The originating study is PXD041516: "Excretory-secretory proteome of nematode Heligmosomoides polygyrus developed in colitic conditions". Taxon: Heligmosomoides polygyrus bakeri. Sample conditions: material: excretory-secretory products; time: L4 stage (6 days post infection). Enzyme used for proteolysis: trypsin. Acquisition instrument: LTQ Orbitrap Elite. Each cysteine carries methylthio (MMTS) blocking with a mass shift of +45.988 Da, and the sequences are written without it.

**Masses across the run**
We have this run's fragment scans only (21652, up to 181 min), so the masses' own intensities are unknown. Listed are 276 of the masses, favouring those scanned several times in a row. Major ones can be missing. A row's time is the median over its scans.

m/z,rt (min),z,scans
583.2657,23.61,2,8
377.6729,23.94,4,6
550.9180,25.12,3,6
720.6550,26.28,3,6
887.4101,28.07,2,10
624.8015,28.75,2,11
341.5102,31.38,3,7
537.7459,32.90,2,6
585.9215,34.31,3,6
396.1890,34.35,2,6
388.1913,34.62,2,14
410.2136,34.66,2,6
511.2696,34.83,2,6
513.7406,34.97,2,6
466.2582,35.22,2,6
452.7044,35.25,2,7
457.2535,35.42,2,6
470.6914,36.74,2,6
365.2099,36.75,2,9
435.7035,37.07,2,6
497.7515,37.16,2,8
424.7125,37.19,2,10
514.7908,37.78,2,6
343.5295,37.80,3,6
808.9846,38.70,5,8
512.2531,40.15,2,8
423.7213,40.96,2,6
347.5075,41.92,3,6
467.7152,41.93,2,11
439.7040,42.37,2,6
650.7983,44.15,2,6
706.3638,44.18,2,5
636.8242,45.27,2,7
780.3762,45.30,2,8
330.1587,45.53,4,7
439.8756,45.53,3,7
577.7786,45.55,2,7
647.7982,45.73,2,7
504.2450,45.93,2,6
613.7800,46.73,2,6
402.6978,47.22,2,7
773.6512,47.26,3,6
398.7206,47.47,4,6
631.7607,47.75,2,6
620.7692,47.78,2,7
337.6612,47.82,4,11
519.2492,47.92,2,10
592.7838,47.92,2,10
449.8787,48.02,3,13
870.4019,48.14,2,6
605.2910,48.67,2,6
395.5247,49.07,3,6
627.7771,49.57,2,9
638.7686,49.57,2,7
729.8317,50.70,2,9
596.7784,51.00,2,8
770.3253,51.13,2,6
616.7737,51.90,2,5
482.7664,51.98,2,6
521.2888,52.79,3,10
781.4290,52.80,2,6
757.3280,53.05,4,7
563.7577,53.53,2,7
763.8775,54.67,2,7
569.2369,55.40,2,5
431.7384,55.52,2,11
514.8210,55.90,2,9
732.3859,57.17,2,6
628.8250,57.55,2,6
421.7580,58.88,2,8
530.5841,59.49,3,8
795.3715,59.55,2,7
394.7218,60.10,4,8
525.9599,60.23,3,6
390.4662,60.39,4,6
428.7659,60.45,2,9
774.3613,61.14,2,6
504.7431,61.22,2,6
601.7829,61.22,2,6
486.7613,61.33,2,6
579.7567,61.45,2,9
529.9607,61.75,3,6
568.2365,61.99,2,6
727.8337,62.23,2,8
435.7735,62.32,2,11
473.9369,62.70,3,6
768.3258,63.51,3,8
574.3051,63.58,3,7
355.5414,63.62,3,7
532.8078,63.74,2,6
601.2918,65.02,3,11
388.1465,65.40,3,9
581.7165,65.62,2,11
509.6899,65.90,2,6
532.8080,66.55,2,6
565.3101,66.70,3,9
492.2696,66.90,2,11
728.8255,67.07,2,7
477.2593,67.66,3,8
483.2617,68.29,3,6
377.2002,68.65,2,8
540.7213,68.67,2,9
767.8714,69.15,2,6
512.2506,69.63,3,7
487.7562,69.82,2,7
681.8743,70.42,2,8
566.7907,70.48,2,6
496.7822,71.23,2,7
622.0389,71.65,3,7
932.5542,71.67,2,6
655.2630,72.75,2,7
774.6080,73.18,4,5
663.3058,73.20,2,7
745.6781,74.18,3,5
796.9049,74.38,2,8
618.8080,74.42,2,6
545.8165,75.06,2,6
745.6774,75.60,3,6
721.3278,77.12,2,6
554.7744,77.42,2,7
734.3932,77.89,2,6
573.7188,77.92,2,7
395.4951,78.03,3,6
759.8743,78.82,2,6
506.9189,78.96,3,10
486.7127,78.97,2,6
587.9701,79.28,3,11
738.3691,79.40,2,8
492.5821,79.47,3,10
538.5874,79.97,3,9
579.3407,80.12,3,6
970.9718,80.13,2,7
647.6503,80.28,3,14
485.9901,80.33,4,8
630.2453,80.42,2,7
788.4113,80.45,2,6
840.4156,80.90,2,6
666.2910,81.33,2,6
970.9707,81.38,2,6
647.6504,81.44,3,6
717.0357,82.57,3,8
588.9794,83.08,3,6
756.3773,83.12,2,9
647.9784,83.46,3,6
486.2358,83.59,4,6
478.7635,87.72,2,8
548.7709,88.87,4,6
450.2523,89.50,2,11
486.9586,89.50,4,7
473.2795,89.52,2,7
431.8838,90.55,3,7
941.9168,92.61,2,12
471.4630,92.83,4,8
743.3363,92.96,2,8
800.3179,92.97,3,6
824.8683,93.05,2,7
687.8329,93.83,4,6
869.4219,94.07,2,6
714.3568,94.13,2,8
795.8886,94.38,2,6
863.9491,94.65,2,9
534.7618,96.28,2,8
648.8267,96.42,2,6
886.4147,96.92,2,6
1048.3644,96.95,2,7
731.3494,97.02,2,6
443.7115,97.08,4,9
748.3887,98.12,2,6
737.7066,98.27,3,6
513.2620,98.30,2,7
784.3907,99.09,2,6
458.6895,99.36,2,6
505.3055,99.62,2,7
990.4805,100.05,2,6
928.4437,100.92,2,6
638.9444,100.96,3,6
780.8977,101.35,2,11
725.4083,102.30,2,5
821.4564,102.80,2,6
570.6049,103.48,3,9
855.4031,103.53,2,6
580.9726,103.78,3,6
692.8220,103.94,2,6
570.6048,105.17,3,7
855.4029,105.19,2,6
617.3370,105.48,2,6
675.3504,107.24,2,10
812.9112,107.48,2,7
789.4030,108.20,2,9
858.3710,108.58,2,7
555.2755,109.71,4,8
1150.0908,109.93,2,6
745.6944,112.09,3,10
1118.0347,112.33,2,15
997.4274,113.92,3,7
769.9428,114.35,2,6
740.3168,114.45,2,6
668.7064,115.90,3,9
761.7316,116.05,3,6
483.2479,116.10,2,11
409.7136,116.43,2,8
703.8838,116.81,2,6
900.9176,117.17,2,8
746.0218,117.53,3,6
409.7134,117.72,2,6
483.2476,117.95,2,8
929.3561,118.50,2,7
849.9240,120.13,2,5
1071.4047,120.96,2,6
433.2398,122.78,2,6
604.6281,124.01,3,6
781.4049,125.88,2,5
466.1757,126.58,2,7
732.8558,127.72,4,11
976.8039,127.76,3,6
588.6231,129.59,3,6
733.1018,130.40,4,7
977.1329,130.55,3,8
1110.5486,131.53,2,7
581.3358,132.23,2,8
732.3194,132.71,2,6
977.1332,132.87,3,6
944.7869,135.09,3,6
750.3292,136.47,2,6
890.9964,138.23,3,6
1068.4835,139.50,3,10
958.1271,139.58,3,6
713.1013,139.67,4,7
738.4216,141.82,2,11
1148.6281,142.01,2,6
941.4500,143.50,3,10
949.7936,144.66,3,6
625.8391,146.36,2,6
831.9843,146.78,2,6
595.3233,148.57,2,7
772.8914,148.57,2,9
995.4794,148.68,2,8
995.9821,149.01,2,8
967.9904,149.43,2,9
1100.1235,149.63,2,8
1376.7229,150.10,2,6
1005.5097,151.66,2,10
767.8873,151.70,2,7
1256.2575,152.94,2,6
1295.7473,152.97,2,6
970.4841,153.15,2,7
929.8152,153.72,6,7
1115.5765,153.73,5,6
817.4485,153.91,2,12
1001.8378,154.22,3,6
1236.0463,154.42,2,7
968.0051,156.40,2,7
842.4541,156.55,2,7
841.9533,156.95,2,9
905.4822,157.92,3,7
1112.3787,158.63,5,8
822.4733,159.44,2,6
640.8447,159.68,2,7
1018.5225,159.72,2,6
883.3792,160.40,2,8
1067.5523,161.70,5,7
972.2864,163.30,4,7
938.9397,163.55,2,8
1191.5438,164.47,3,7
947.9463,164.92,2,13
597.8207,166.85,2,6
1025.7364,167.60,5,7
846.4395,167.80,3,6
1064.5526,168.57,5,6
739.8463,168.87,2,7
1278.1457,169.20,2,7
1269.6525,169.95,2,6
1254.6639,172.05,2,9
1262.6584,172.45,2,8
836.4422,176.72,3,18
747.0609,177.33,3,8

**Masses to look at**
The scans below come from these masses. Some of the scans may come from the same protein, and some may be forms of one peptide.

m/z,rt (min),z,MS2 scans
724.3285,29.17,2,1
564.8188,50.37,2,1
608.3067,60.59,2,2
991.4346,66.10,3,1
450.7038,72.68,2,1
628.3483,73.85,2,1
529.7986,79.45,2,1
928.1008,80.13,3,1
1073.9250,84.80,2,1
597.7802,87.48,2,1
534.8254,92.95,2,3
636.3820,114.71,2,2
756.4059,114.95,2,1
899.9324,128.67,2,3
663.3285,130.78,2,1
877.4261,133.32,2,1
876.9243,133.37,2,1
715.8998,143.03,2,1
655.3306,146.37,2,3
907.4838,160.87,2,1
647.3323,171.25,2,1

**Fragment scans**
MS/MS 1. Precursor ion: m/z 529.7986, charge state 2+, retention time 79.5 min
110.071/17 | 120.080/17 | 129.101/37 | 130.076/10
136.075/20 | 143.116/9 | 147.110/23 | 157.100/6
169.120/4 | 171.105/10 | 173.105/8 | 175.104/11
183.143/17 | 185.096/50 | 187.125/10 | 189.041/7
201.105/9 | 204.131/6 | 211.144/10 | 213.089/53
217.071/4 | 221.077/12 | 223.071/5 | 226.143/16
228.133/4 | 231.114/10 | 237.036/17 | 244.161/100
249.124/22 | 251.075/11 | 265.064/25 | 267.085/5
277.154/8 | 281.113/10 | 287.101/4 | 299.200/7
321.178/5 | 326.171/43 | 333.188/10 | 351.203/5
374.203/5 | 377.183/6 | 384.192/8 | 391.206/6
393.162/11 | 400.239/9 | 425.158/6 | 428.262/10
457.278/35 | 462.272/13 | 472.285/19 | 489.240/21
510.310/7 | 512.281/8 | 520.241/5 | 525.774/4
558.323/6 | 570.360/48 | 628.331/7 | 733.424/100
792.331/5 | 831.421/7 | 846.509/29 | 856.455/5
Peptide matches:
* DPIYIGGVPK | 0.99
Source protein: Laminin-like protein epi-1 (HPBE_LOCUS13574, A0A3P8ALL3)
Ion assignments: 147.110 y1; 244.161 y2; 457.278 y5; 570.360 y6; 733.424 y7; 846.509 y8; 472.285 y9^2; 213.089 b2; 326.171 b3; 489.240 b4; 129.101 y1-18; 211.144 int PI; 228.133 int IGG; 277.154 int IY; 136.075 imm. Y

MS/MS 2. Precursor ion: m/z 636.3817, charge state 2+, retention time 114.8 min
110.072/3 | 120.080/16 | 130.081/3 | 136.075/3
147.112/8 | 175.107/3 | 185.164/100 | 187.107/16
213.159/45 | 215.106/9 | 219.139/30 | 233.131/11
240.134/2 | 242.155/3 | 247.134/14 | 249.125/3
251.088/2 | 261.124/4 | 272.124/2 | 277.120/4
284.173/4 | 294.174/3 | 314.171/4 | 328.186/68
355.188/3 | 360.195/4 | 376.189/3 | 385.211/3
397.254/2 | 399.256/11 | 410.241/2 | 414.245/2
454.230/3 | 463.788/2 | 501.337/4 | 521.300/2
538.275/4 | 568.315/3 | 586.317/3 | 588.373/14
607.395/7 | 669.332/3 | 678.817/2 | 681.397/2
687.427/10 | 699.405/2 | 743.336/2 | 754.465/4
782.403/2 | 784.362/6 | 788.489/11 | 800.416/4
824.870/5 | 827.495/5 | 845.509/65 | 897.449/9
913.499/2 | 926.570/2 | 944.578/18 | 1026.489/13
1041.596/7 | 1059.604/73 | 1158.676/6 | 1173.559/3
Peptide matches:
* LVDVGTVSQLLK | 0.99
Source protein: Sulfurtransferase (HPBE_LOCUS18672, A0A183G9P4)
Ion assignments: 147.112 y1; 501.337 y4; 588.373 y5; 788.489 y7; 845.509 y8; 944.578 y9; 1059.604 y10; 1158.676 y11; 213.159 b2; 328.186 b3; 827.495 y8-18; 926.570 y9-18; 463.788 y9-18^2; 1041.596 y10-18; 521.300 y10-18^2; 185.164 a2; 187.107 int VS; 272.124 int DVG; 314.171 int VDV

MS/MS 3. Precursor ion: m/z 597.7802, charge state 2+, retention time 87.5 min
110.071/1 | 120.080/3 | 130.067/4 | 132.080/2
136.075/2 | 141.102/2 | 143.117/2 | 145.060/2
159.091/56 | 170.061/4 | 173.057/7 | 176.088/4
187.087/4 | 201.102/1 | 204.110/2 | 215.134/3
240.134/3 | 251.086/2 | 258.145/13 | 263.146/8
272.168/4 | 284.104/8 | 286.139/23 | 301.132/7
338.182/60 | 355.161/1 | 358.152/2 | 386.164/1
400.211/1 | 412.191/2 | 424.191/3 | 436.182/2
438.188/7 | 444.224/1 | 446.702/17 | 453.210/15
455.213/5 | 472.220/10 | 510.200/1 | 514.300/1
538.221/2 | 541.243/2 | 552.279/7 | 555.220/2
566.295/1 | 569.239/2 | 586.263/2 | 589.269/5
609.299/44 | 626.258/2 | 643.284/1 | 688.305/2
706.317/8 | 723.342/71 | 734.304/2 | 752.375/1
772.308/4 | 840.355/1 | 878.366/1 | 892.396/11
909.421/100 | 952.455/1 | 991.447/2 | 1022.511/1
Peptide matches:
* DGIWNGVDYR | 0.99
Source protein: Alarmin release inhibitor (ARI, A0A3P7XL18)
Ion assignments: 338.182 y2; 453.210 y3; 552.279 y4; 609.299 y5; 723.342 y6; 909.421 y7; 455.213 y7^2; 1022.511 y8; 173.057 b2; 286.139 b3; 472.220 b4; 586.263 b5; 643.284 b6; 436.182 y3-17; 706.317 y6-17; 892.396 y7-17; 446.702 y7-17^2; 569.239 b5-17; 626.258 b6-17; 840.355 b8-17; 145.060 a2; 258.145 a3; 444.224 a4; 589.269 parent-17^2; 301.132 int WN; 358.152 int WNG; 136.075 imm. Y; 159.091 imm. W

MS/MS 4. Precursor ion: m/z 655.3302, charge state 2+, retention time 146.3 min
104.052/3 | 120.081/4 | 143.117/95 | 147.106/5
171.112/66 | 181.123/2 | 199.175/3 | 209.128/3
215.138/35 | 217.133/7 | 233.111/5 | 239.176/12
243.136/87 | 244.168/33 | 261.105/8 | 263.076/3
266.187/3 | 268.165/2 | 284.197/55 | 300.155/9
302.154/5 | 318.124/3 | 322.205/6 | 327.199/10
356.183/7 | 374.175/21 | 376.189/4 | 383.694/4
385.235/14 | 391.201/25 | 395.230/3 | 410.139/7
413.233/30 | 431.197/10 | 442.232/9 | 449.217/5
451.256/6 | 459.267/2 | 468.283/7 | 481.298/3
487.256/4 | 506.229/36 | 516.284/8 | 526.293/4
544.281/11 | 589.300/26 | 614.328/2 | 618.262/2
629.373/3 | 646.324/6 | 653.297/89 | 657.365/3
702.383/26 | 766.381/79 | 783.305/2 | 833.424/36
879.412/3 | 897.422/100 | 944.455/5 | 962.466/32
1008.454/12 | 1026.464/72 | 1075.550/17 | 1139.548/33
Peptide matches:
* GILEMLFDM(ox)PK | 0.80
* GLLEMLFDM(ox)PK | 0.20
The I/L forms fit the peaks equally well.
Source protein: Alarmin release inhibitor (ARI, A0A3P7XL18)
Ion assignments, assuming the first: 244.168 y2; 391.201 y3; 506.229 y4; 653.297 y5; 766.381 y6; 383.694 y6^2; 897.422 y7; 449.217 y7^2; 1026.464 y8; 1139.548 y9; 171.112 b2; 284.197 b3; 544.281 b5; 657.365 b6; 374.175 y3-17; 442.232 y4-64; 589.300 y5-64; 702.383 y6-64; 833.424 y7-64; 879.412 y7-18; 962.466 y8-64; 1008.454 y8-18; 1075.550 y9-64; 266.187 b3-18; 395.230 b4-18; 143.117 a2; 516.284 a5; 629.373 a6; 646.324 parent-18^2; 215.138 int LE-28; 243.136 int LE; 376.189 int LFD; 410.139 int FDM(ox); 487.256 int ILEM; 104.052 imm. M; 120.081 imm. F

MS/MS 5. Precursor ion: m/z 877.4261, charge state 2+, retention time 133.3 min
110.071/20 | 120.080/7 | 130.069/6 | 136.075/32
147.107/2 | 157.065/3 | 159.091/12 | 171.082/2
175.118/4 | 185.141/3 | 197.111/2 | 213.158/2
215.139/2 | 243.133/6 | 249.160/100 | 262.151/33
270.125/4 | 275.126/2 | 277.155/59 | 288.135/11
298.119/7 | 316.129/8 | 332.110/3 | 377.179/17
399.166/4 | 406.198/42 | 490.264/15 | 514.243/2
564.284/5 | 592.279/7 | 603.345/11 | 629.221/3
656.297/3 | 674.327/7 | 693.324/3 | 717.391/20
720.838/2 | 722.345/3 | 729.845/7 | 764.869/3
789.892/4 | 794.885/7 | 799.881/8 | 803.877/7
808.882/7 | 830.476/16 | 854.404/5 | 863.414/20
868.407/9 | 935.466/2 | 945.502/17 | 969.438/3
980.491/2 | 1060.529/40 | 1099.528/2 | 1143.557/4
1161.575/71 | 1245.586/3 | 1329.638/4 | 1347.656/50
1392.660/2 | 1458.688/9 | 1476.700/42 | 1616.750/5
Peptide matches:
* YIEWTDDLNLLDSR via the M+1 peak | 0.99
Source protein: Sulfurtransferase (HPBE_LOCUS18672, A0A183G9P4)
Ion assignments: 175.118 y1; 262.151 y2; 377.179 y3; 490.264 y4; 603.345 y5; 717.391 y6; 830.476 y7; 945.502 y8; 1060.529 y9; 1161.575 y10; 1347.656 y11; 674.327 y11^2; 1476.700 y12; 277.155 b2; 406.198 b3; 592.279 b4; 693.324 b5; 1143.557 y10-18; 1329.638 y11-18; 1458.688 y12-18; 729.845 y12-18^2; 1245.586 b10-18; 249.160 a2; 564.284 a4; 868.407 parent-17^2; 215.139 int IE-28; 243.133 int IE; 270.125 int WT-18; 288.135 int WT; 298.119 int EW-18; 316.129 int EW; 332.110 int TDD; 136.075 imm. Y; 159.091 imm. W

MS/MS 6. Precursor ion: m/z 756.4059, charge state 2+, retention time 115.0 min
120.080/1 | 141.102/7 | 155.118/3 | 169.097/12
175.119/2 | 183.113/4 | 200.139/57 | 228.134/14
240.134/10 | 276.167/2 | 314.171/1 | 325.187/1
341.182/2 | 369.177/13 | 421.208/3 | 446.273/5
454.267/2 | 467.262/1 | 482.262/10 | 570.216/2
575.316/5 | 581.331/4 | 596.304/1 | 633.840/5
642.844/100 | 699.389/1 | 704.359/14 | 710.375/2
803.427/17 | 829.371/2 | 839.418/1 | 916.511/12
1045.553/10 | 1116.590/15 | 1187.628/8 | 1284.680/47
Peptide matches:
* NIPAAELVEEGLTR | 0.99
Source protein: Sulfurtransferase (HPBE_LOCUS18672, A0A183G9P4)
Ion assignments: 175.119 y1; 276.167 y2; 446.273 y4; 575.316 y5; 704.359 y6; 803.427 y7; 916.511 y8; 1045.553 y9; 1116.590 y10; 1187.628 y11; 1284.680 y12; 642.844 y12^2; 699.389 y13^2; 228.134 b2; 325.187 b3; 467.262 b5; 596.304 b6; 633.840 y12-18^2; 200.139 a2; 141.102 int PA-28; 169.097 int PA; 240.134 int PAA; 314.171 int AEL; 369.177 int PAAE; 482.262 int PAAEL; 581.331 int PAAELV

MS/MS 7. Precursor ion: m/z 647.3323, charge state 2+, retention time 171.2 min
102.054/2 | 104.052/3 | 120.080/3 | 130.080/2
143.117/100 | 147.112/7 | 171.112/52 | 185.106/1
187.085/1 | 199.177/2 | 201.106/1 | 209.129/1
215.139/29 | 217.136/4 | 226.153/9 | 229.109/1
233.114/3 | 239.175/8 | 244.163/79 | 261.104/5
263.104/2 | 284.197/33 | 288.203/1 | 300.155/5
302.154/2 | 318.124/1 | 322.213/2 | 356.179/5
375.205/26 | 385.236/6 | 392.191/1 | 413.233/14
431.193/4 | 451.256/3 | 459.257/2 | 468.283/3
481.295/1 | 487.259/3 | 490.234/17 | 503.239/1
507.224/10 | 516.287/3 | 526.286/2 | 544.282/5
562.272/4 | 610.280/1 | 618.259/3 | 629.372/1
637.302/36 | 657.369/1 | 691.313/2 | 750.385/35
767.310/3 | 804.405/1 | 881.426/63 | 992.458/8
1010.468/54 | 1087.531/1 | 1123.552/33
Peptide matches:
* GILEMLFDMPK | 0.80
* GLLEMLFDMPK | 0.20
The I/L forms fit the peaks equally well.
Source protein: Alarmin release inhibitor (ARI, A0A3P7XL18)
Ion assignments, assuming the first: 147.112 y1; 244.163 y2; 375.205 y3; 490.234 y4; 637.302 y5; 750.385 y6; 881.426 y7; 1010.468 y8; 1123.552 y9; 562.272 y9^2; 171.112 b2; 284.197 b3; 413.233 b4; 544.282 b5; 657.369 b6; 226.153 y2-18; 992.458 y8-18; 143.117 a2; 516.287 a5; 629.372 a6; 263.104 int FD; 487.259 int ILEM; 507.224 int MLFD; 102.054 imm. E; 104.052 imm. M; 120.080 imm. F

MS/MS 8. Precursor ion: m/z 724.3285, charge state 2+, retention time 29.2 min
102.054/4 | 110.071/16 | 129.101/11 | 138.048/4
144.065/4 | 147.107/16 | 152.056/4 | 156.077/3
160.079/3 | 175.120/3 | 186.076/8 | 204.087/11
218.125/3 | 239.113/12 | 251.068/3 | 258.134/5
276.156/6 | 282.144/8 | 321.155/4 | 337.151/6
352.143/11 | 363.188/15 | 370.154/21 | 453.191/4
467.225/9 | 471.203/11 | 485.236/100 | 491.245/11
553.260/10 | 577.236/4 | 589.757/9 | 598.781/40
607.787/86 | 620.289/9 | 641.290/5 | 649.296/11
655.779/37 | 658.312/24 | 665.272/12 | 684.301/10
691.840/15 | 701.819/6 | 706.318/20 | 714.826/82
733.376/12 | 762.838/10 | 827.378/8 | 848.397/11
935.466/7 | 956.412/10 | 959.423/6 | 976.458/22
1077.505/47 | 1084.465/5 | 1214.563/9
Peptide matches:
* MTHTQDIEQSEK via the M+1 peak | 0.99
Source protein: Laminin-like protein epi-1 (HPBE_LOCUS13574, A0A3P8ALL3)
Ion assignments: 276.156 y2; 363.188 y3; 491.245 y4; 620.289 y5; 733.376 y6; 848.397 y7; 976.458 y8; 1077.505 y9; 1214.563 y10; 607.787 y10^2; 658.312 y11^2; 370.154 b3; 471.203 b4; 827.378 b7; 956.412 b8; 1084.465 b9; 129.101 y1-18; 959.423 y8-17; 598.781 y10-18^2; 649.296 y11-18^2; 352.143 b3-18; 453.191 b4-18; 714.826 parent-18^2; 239.113 int TH; 102.054 imm. E; 110.071 imm. H

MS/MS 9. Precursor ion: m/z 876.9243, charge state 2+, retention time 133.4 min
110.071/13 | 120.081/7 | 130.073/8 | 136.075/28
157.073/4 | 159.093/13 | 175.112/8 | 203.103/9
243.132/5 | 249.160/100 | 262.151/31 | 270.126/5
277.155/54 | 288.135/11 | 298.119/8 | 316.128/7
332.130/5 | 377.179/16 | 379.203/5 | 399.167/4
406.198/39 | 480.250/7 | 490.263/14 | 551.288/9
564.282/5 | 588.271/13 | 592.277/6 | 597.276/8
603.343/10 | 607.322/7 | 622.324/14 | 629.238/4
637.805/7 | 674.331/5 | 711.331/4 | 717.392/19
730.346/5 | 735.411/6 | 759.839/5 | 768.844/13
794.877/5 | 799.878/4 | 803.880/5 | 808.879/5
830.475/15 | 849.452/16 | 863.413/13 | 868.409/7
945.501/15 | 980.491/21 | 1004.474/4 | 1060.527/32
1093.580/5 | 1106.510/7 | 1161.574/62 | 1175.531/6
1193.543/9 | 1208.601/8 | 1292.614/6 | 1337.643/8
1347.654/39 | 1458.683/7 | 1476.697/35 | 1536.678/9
Peptide matches:
* YIEWTDDLNLLDSR | 0.99
Source protein: Sulfurtransferase (HPBE_LOCUS18672, A0A183G9P4)
Ion assignments: 262.151 y2; 377.179 y3; 490.263 y4; 603.343 y5; 717.392 y6; 830.475 y7; 945.501 y8; 1060.527 y9; 1161.574 y10; 1347.654 y11; 674.331 y11^2; 1476.697 y12; 277.155 b2; 406.198 b3; 592.277 b4; 1458.683 y12-18; 730.346 y12-17^2; 249.160 a2; 564.282 a4; 868.409 parent-17^2; 270.126 int WT-18; 288.135 int WT; 298.119 int EW-18; 316.128 int EW; 136.075 imm. Y; 159.093 imm. W

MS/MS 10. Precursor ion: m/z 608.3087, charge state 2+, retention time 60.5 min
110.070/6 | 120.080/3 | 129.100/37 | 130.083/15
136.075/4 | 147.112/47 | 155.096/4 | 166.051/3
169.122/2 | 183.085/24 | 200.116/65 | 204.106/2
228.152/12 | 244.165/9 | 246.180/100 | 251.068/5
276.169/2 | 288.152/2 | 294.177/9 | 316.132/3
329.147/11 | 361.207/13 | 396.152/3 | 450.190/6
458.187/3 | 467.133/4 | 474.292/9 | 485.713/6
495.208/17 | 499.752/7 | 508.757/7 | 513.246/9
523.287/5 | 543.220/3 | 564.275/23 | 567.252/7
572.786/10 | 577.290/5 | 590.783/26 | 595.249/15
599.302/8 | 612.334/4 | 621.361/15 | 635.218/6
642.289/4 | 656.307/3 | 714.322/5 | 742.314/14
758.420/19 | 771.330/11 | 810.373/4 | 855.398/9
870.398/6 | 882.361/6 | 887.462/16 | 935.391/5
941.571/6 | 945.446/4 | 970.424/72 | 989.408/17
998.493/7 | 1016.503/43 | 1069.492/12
Peptide matches:
* AQEEHFLDVK | 0.90
Source protein: Proline-rich protein 36-like (HPBE_LOCUS6178, A0A183FHE2)
Ion assignments: 147.112 y1; 246.180 y2; 361.207 y3; 474.292 y4; 621.361 y5; 758.420 y6; 887.462 y7; 1016.503 y8; 508.757 y8^2; 572.786 y9^2; 329.147 b3; 458.187 b4; 595.249 b5; 742.314 b6; 855.398 b7; 970.424 b8; 485.713 b8^2; 1069.492 b9; 998.493 y8-18; 499.752 y8-18^2; 564.275 y9-17^2; 567.252 a5; 714.322 a6; 599.302 parent-18^2; 396.152 int EEH; 513.246 int HFLD; 543.220 int EEHF; 110.070 imm. H; 120.080 imm. F

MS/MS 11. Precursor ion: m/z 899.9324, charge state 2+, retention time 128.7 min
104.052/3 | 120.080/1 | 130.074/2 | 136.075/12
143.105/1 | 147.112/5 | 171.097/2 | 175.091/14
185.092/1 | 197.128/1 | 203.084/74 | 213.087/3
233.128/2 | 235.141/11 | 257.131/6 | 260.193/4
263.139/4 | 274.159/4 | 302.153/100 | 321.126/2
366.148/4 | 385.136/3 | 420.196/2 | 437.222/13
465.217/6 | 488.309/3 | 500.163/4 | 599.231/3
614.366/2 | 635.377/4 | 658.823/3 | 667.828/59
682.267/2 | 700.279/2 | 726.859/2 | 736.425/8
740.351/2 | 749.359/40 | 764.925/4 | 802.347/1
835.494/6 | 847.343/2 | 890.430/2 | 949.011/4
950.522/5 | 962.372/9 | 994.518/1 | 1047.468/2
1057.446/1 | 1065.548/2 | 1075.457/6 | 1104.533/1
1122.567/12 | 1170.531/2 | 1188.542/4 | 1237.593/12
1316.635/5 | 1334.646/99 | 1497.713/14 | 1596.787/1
Peptide matches: unassigned

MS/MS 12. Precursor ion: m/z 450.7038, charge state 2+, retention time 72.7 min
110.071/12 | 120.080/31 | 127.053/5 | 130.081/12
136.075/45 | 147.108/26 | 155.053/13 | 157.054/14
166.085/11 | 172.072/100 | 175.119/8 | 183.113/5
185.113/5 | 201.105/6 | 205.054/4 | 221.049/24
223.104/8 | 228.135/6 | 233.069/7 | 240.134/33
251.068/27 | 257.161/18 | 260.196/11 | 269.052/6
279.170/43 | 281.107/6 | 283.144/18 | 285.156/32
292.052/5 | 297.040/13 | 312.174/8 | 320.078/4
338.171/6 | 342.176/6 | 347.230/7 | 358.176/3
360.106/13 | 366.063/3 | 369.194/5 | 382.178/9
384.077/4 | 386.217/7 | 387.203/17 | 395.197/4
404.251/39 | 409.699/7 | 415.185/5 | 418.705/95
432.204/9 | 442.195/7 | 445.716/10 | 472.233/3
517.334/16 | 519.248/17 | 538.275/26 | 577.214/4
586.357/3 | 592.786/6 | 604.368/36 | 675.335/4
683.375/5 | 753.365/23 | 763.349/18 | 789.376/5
Peptide matches:
* M(ox)CSIGSLK | 0.99
Source protein: Alarmin release inhibitor (ARI, A0A3P7XL18)
Ion assignments: 260.196 y2; 347.230 y3; 404.251 y4; 517.334 y5; 604.368 y6; 753.365 y7; 297.040 b2; 384.077 b3; 586.357 y6-18; 366.063 b3-18; 577.214 b6-64; 418.705 parent-64^2; 442.195 parent-17^2

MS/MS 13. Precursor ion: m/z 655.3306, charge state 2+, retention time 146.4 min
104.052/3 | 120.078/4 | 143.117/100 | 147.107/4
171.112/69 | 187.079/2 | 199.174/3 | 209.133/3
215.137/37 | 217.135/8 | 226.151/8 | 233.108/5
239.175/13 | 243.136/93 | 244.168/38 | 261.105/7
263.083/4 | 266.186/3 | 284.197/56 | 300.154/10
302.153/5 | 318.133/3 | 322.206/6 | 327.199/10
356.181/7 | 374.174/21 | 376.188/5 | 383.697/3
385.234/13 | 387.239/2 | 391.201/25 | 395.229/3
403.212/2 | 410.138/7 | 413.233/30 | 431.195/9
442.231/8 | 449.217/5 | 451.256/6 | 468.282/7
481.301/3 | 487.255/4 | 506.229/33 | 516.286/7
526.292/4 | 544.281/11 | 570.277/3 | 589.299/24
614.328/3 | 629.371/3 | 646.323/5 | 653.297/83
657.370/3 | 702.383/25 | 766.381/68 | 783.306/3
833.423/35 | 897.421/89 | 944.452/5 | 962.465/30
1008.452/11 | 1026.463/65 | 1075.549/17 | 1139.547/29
Peptide matches:
* GILEMLFDM(ox)PK | 0.80
* GLLEMLFDM(ox)PK | 0.20
The I/L forms fit the peaks equally well.
Source protein: Alarmin release inhibitor (ARI, A0A3P7XL18)
Ion assignments, assuming the first: 244.168 y2; 391.201 y3; 506.229 y4; 653.297 y5; 766.381 y6; 383.697 y6^2; 897.421 y7; 449.217 y7^2; 1026.463 y8; 1139.547 y9; 570.277 y9^2; 171.112 b2; 284.197 b3; 544.281 b5; 657.370 b6; 374.174 y3-17; 442.231 y4-64; 589.299 y5-64; 702.383 y6-64; 833.423 y7-64; 962.465 y8-64; 1008.452 y8-18; 1075.549 y9-64; 266.186 b3-18; 395.229 b4-18; 143.117 a2; 516.286 a5; 629.371 a6; 646.323 parent-18^2; 215.137 int LE-28; 243.136 int LE; 376.188 int LFD; 410.138 int FDM(ox); 104.052 imm. M

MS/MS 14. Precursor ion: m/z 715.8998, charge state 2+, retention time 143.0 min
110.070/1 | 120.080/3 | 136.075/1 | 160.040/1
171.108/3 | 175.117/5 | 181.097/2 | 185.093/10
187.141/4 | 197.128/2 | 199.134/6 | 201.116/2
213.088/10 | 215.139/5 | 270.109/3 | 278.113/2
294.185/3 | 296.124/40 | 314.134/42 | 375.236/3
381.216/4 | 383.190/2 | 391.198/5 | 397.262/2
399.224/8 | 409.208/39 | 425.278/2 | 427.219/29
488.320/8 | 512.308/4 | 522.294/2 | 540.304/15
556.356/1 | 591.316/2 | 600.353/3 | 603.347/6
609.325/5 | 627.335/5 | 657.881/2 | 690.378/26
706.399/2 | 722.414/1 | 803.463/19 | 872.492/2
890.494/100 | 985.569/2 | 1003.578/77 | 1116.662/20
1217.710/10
Peptide matches:
* DPTLISISDILSR via the M+1 peak | 0.99
Source protein: Proline-rich protein 36-like (HPBE_LOCUS6178, A0A183FHE2)
Ion assignments: 175.117 y1; 375.236 y3; 488.320 y4; 603.347 y5; 690.378 y6; 803.463 y7; 890.494 y8; 1003.578 y9; 1116.662 y10; 1217.710 y11; 657.881 y12^2; 213.088 b2; 314.134 b3; 427.219 b4; 540.304 b5; 627.335 b6; 985.569 y9-18; 600.353 y11-18^2; 296.124 b3-18; 409.208 b4-18; 522.294 b5-18; 609.325 b6-18; 722.414 b7-18; 185.093 a2; 399.224 a4; 512.308 a5; 706.399 parent-18^2; 197.128 int TL-18; 215.139 int TL; 425.278 int PTLI

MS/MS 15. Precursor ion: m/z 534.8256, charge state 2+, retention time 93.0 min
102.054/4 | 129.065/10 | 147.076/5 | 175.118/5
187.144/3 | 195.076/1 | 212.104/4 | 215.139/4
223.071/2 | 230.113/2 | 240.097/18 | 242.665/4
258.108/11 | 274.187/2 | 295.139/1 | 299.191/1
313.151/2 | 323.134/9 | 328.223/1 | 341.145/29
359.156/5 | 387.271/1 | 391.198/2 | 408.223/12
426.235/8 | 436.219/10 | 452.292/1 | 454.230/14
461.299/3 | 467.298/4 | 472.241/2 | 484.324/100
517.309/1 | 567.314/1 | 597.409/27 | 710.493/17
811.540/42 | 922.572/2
Peptide matches:
* EQTLIPIVR | 0.99
Source protein: Alarmin release inhibitor (ARI, A0A3P7XL18)
Ion assignments: 175.118 y1; 274.187 y2; 387.271 y3; 484.324 y4; 242.665 y4^2; 597.409 y5; 710.493 y6; 811.540 y7; 258.108 b2; 359.156 b3; 472.241 b4; 467.298 y4-17; 922.572 y8-17; 461.299 y8-18^2; 240.097 b2-18; 341.145 b3-18; 454.230 b4-18; 567.314 b5-18; 102.054 a1; 230.113 a2; 187.144 int TL-28; 215.139 int TL; 328.223 int TLI

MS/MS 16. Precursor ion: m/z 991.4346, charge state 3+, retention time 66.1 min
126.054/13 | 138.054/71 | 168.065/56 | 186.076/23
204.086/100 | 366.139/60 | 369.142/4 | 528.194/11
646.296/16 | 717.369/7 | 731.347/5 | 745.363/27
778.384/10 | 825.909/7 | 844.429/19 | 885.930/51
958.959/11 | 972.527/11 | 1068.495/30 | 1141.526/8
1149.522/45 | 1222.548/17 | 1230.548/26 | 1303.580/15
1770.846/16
Peptide matches: no peptide assigned

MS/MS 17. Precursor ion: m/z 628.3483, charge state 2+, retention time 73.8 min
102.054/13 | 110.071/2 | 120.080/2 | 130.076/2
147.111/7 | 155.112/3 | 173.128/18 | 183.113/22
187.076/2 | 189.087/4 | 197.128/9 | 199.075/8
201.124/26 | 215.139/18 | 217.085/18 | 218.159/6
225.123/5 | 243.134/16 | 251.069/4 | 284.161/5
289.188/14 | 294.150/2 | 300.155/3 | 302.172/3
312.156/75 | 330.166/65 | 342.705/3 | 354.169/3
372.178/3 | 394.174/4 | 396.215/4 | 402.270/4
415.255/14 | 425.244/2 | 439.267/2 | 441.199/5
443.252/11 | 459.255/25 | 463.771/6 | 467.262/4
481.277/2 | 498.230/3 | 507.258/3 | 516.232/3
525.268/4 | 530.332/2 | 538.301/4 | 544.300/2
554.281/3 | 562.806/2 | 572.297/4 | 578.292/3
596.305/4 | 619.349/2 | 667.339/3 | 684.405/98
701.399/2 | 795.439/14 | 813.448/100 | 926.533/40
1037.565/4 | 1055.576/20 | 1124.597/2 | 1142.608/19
Peptide matches: no peptide assigned

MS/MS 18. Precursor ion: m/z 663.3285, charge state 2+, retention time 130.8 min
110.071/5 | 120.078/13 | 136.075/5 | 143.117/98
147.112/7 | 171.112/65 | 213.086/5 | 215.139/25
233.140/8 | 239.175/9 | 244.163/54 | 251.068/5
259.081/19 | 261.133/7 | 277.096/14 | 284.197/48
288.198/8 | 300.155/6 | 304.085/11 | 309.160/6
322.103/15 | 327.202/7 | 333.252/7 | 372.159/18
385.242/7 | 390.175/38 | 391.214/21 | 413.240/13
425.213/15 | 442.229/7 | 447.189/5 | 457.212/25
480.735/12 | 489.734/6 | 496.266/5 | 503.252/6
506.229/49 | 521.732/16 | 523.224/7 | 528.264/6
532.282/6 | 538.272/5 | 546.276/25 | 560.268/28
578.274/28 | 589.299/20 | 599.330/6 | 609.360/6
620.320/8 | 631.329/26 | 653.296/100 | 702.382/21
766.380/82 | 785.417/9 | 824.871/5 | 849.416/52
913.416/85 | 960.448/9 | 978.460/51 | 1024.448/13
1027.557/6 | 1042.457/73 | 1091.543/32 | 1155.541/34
Peptide matches:
* GILEM(ox)LFDM(ox)PK | 0.80
* GLLEM(ox)LFDM(ox)PK | 0.20
The I/L forms fit the peaks equally well.
Source protein: Alarmin release inhibitor (ARI, A0A3P7XL18)
Ion assignments, assuming the first: 147.112 y1; 244.163 y2; 506.229 y4; 653.296 y5; 766.380 y6; 913.416 y7; 457.212 y7^2; 1042.457 y8; 521.732 y8^2; 1155.541 y9; 578.274 y9^2; 171.112 b2; 284.197 b3; 413.240 b4; 327.202 y3-64; 442.229 y4-64; 589.299 y5-64; 702.382 y6-64; 849.416 y7-64; 425.213 y7-64^2; 978.460 y8-64; 1024.448 y8-18; 489.734 y8-64^2; 1091.543 y9-64; 546.276 y9-64^2; 609.360 b6-64; 143.117 a2; 385.242 a4; 631.329 parent-64^2; 503.252 int ILEM(ox); 523.224 int M(ox)LFD

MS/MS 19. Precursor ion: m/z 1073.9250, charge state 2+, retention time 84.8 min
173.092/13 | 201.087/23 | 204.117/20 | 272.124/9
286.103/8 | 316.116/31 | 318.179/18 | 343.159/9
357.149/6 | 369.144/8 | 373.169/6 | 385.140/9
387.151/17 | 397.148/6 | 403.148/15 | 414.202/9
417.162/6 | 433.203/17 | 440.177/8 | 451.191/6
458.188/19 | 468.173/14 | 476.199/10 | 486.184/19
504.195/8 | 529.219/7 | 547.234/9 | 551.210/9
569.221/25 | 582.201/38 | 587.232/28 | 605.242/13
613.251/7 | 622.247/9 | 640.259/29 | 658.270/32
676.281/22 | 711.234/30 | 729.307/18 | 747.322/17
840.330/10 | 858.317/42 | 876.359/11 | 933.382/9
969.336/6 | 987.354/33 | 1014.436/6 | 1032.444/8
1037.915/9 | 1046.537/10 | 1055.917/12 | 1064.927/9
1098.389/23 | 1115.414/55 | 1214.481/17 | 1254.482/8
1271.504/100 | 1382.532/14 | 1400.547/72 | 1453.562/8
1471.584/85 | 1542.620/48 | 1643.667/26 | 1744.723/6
Peptide matches:
* AEDSTTAAEGVQEFECDNGK | 0.90
Source protein: Alarmin release inhibitor (ARI, A0A3P7XL18)
Ion assignments: 318.179 y3; 433.203 y4; 582.201 y5; 858.317 y7; 987.354 y8; 1115.414 y9; 1214.481 y10; 1271.504 y11; 1400.547 y12; 1471.584 y13; 1542.620 y14; 1643.667 y15; 1744.723 y16; 201.087 b2; 316.116 b3; 403.148 b4; 504.195 b5; 605.242 b6; 676.281 b7; 747.322 b8; 876.359 b9; 933.382 b10; 1032.444 b11; 969.336 y8-18; 1098.389 y9-17; 1254.482 y11-17; 1382.532 y12-18; 1453.562 y13-18; 385.140 b4-18; 486.184 b5-18; 587.232 b6-18; 658.270 b7-18; 729.307 b8-18; 1014.436 b11-18; 173.092 a2; 476.199 a5; 1064.927 parent-18^2; 272.124 int AAE; 414.202 int EGVQ

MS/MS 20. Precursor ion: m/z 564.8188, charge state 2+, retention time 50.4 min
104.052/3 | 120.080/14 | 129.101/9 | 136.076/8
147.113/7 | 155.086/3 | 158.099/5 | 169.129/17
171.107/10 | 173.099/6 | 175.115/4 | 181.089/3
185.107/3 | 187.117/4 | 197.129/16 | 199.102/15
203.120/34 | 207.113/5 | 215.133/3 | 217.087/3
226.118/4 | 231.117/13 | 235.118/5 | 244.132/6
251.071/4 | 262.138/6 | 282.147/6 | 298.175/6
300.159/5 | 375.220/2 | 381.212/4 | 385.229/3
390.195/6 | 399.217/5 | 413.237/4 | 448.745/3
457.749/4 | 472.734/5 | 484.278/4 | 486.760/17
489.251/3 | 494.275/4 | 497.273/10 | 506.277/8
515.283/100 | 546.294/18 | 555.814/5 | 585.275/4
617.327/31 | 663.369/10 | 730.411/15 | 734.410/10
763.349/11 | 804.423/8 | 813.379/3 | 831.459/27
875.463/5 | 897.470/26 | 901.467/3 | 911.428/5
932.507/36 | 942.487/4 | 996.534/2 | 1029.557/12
Peptide matches:
* VPTTIAGVQDK | 0.99
Source protein: Laminin-like protein epi-1 (HPBE_LOCUS13574, A0A3P8ALL3)
Ion assignments: 147.113 y1; 262.138 y2; 390.195 y3; 546.294 y5; 617.327 y6; 730.411 y7; 831.459 y8; 932.507 y9; 1029.557 y10; 515.283 y10^2; 197.129 b2; 298.175 b3; 129.101 y1-18; 244.132 y2-18; 300.159 y6-18^2; 457.749 y9-18^2; 506.277 y10-18^2; 381.212 b4-18; 555.814 parent-18^2; 413.237 int PTTI; 484.278 int PTTIA

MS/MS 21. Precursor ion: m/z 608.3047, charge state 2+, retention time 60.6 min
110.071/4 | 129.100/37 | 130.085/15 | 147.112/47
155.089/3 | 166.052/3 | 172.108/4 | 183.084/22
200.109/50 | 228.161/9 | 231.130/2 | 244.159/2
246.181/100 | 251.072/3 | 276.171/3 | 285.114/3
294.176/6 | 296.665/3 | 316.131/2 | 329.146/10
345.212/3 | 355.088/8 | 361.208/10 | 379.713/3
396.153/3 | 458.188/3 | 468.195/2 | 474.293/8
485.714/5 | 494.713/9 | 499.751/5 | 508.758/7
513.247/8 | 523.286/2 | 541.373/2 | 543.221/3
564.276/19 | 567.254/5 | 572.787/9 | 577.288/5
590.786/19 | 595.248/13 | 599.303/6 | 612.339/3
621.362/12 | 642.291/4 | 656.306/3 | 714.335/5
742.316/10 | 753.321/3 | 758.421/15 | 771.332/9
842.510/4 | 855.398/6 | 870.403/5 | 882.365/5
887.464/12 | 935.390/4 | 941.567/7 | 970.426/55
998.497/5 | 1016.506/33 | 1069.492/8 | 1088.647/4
The same precursor as scan 10 and at about the same time. Shared peaks include that scan's y3, y4, y5, y6, y7, y8, y8^2 and y9^2.
Peptide matches:
* AQEEHFLDVK | 0.99
Source protein: Proline-rich protein 36-like (HPBE_LOCUS6178, A0A183FHE2)
Ion assignments: 147.112 y1; 246.181 y2; 361.208 y3; 474.293 y4; 621.362 y5; 758.421 y6; 379.713 y6^2; 887.464 y7; 1016.506 y8; 508.758 y8^2; 572.787 y9^2; 329.146 b3; 458.188 b4; 595.248 b5; 742.316 b6; 855.398 b7; 970.426 b8; 485.714 b8^2; 1069.492 b9; 130.085 y1-17; 998.497 y8-18; 499.751 y8-18^2; 564.276 y9-17^2; 172.108 a2; 567.254 a5; 599.303 parent-18^2; 396.153 int EEH; 513.247 int HFLD; 543.221 int EEHF; 110.071 imm. H

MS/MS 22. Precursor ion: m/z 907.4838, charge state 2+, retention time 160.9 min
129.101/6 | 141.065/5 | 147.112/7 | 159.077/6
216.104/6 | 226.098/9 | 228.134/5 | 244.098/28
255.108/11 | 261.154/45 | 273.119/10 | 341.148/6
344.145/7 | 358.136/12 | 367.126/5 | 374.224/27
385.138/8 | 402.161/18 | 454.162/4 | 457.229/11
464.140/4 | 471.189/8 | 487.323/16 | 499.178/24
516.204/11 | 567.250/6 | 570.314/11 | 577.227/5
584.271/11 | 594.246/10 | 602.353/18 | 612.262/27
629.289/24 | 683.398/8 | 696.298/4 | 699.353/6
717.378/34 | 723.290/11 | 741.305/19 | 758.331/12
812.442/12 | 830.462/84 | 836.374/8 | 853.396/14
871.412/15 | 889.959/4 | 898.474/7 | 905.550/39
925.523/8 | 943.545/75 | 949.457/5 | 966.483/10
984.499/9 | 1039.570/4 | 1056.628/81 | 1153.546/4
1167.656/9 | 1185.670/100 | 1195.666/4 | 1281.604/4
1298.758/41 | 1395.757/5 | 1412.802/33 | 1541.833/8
Peptide matches:
* GTNENLELILDDLINK | 0.99
Source protein: HTH_8 domain-containing protein (HPBE_LOCUS19891, A0A183GCJ2)
Ion assignments: 147.112 y1; 261.154 y2; 487.323 y4; 602.353 y5; 717.378 y6; 830.462 y7; 943.545 y8; 1056.628 y9; 1185.670 y10; 1298.758 y11; 1412.802 y12; 1541.833 y13; 159.077 b2; 273.119 b3; 402.161 b4; 516.204 b5; 629.289 b6; 758.331 b7; 871.412 b8; 984.499 b9; 129.101 y1-18; 1167.656 y10-18; 141.065 b2-18; 255.108 b3-18; 385.138 b4-17; 499.178 b5-17; 612.262 b6-17; 741.305 b7-17; 853.396 b8-18; 966.483 b9-18; 898.474 parent-18^2; 228.134 int NL; 344.145 int LDD; 358.136 int NEN; 457.229 int ILDD

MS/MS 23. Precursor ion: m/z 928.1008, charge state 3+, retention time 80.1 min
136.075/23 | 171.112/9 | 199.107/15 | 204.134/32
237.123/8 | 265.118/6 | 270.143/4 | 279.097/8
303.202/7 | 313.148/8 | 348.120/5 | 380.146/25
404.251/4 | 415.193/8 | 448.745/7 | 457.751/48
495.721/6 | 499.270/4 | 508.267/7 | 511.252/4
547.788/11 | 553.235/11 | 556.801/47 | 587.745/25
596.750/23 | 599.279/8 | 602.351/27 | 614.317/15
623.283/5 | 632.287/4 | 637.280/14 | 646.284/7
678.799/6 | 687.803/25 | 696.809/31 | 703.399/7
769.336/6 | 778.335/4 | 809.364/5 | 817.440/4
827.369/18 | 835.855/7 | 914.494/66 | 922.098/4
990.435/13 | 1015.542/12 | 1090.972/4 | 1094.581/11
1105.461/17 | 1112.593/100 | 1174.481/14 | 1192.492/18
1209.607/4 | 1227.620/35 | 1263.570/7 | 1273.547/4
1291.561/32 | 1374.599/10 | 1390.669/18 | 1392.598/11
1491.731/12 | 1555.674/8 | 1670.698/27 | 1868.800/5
Peptide matches:
* EERPSPMYDSVTYDPTPNTPTTVGK | 0.99
Source protein: Alarmin release inhibitor (ARI, A0A3P7XL18)
Ion assignments: 204.134 y2; 303.202 y3; 404.251 y4; 602.351 y6; 703.399 y7; 817.440 y8; 914.494 y9; 457.751 y9^2; 1015.542 y10; 1112.593 y11; 556.801 y11^2; 1227.620 y12; 614.317 y12^2; 1491.731 y14; 415.193 b3; 599.279 b5; 827.369 b7; 990.435 b8; 495.721 b8^2; 1105.461 b9; 553.235 b9^2; 1192.492 b10; 596.750 b10^2; 1291.561 b11; 646.284 b11^2; 1392.598 b12; 696.809 b12^2; 1555.674 b13; 778.335 b13^2; 1670.698 b14; 835.855 b14^2; 1868.800 b16; 1090.972 b19^2; 448.745 y9-18^2; 499.270 y10-18^2; 1094.581 y11-18; 1209.607 y12-18; 809.364 b7-18; 1174.481 b10-18; 587.745 b10-18^2; 1273.547 b11-18; 637.280 b11-18^2; 1374.599 b12-18; 687.803 b12-18^2; 769.336 b13-18^2; 1263.570 a11; 922.098 parent-18^3; 171.112 int PT-28; 199.107 int PT; 237.123 int TY-28; 265.118 int TY; 279.097 int YD; 313.148 int TPN; 380.146 int TYD; 511.252 int PTPNT; 136.075 imm. Y

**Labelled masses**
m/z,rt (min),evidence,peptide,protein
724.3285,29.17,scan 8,MTHTQDIEQSEK via the M+1 peak,Laminin-like protein epi-1 (A0A3P8ALL3)
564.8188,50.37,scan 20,VPTTIAGVQDK,Laminin-like protein epi-1 (A0A3P8ALL3)
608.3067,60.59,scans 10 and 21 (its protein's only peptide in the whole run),AQEEHFLDVK,Proline-rich protein 36-like (A0A183FHE2) (rests on one peptide)
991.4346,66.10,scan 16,unlabelled,-
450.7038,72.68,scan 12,M(ox)CSIGSLK,ARI
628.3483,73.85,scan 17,unlabelled,-
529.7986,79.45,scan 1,DPIYIGGVPK,Laminin-like protein epi-1 (A0A3P8ALL3)
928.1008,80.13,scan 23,EERPSPMYDSVTYDPTPNTPTTVGK,ARI
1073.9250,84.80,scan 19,AEDSTTAAEGVQEFECDNGK,ARI
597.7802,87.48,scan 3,DGIWNGVDYR,ARI
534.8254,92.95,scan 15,EQTLIPIVR,ARI
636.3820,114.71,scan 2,LVDVGTVSQLLK,Sulfurtransferase (A0A183G9P4)
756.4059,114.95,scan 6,NIPAAELVEEGLTR,Sulfurtransferase (A0A183G9P4)
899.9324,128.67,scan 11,unlabelled,-
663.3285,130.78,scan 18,GILEM(ox)LFDM(ox)PK (I or L uncertain),ARI
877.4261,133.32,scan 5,YIEWTDDLNLLDSR via the M+1 peak,Sulfurtransferase (A0A183G9P4)
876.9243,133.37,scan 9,YIEWTDDLNLLDSR,Sulfurtransferase (A0A183G9P4)
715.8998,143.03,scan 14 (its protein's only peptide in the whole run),DPTLISISDILSR via the M+1 peak,Proline-rich protein 36-like (A0A183FHE2) (rests on one peptide)
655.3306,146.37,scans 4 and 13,GILEMLFDM(ox)PK (I or L uncertain),ARI
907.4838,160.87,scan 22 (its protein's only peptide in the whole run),GTNENLELILDDLINK,HTH_8 domain-containing protein (A0A183GCJ2) (rests on one peptide)
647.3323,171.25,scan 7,GILEMLFDMPK (I or L uncertain),ARI

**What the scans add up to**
- Scans 1, 8 and 20: 3 peptides of Laminin-like protein epi-1 (HPBE_LOCUS13574, A0A3P8ALL3). These scans cover residues 760-771, 2072-2082 and 3045-3054 of its 3110 residues.
- Scans 2, 5, 6 and 9: 3 peptides of Sulfurtransferase (HPBE_LOCUS18672, A0A183G9P4). These scans cover residues 6-17, 220-233 and 260-273 of its 335 residues.
- Scans 3, 4, 7, 12, 13, 15, 18, 19 and 23: 6 peptides of Alarmin release inhibitor (ARI, A0A3P7XL18). These scans cover residues 129-174, 212-219, 242-250 and 269-288 of its 297 residues.
- Scans 10, 14 and 21: 2 peptides of Proline-rich protein 36-like (HPBE_LOCUS6178, A0A183FHE2). These scans cover residues 16-25 and 125-137 of its 325 residues.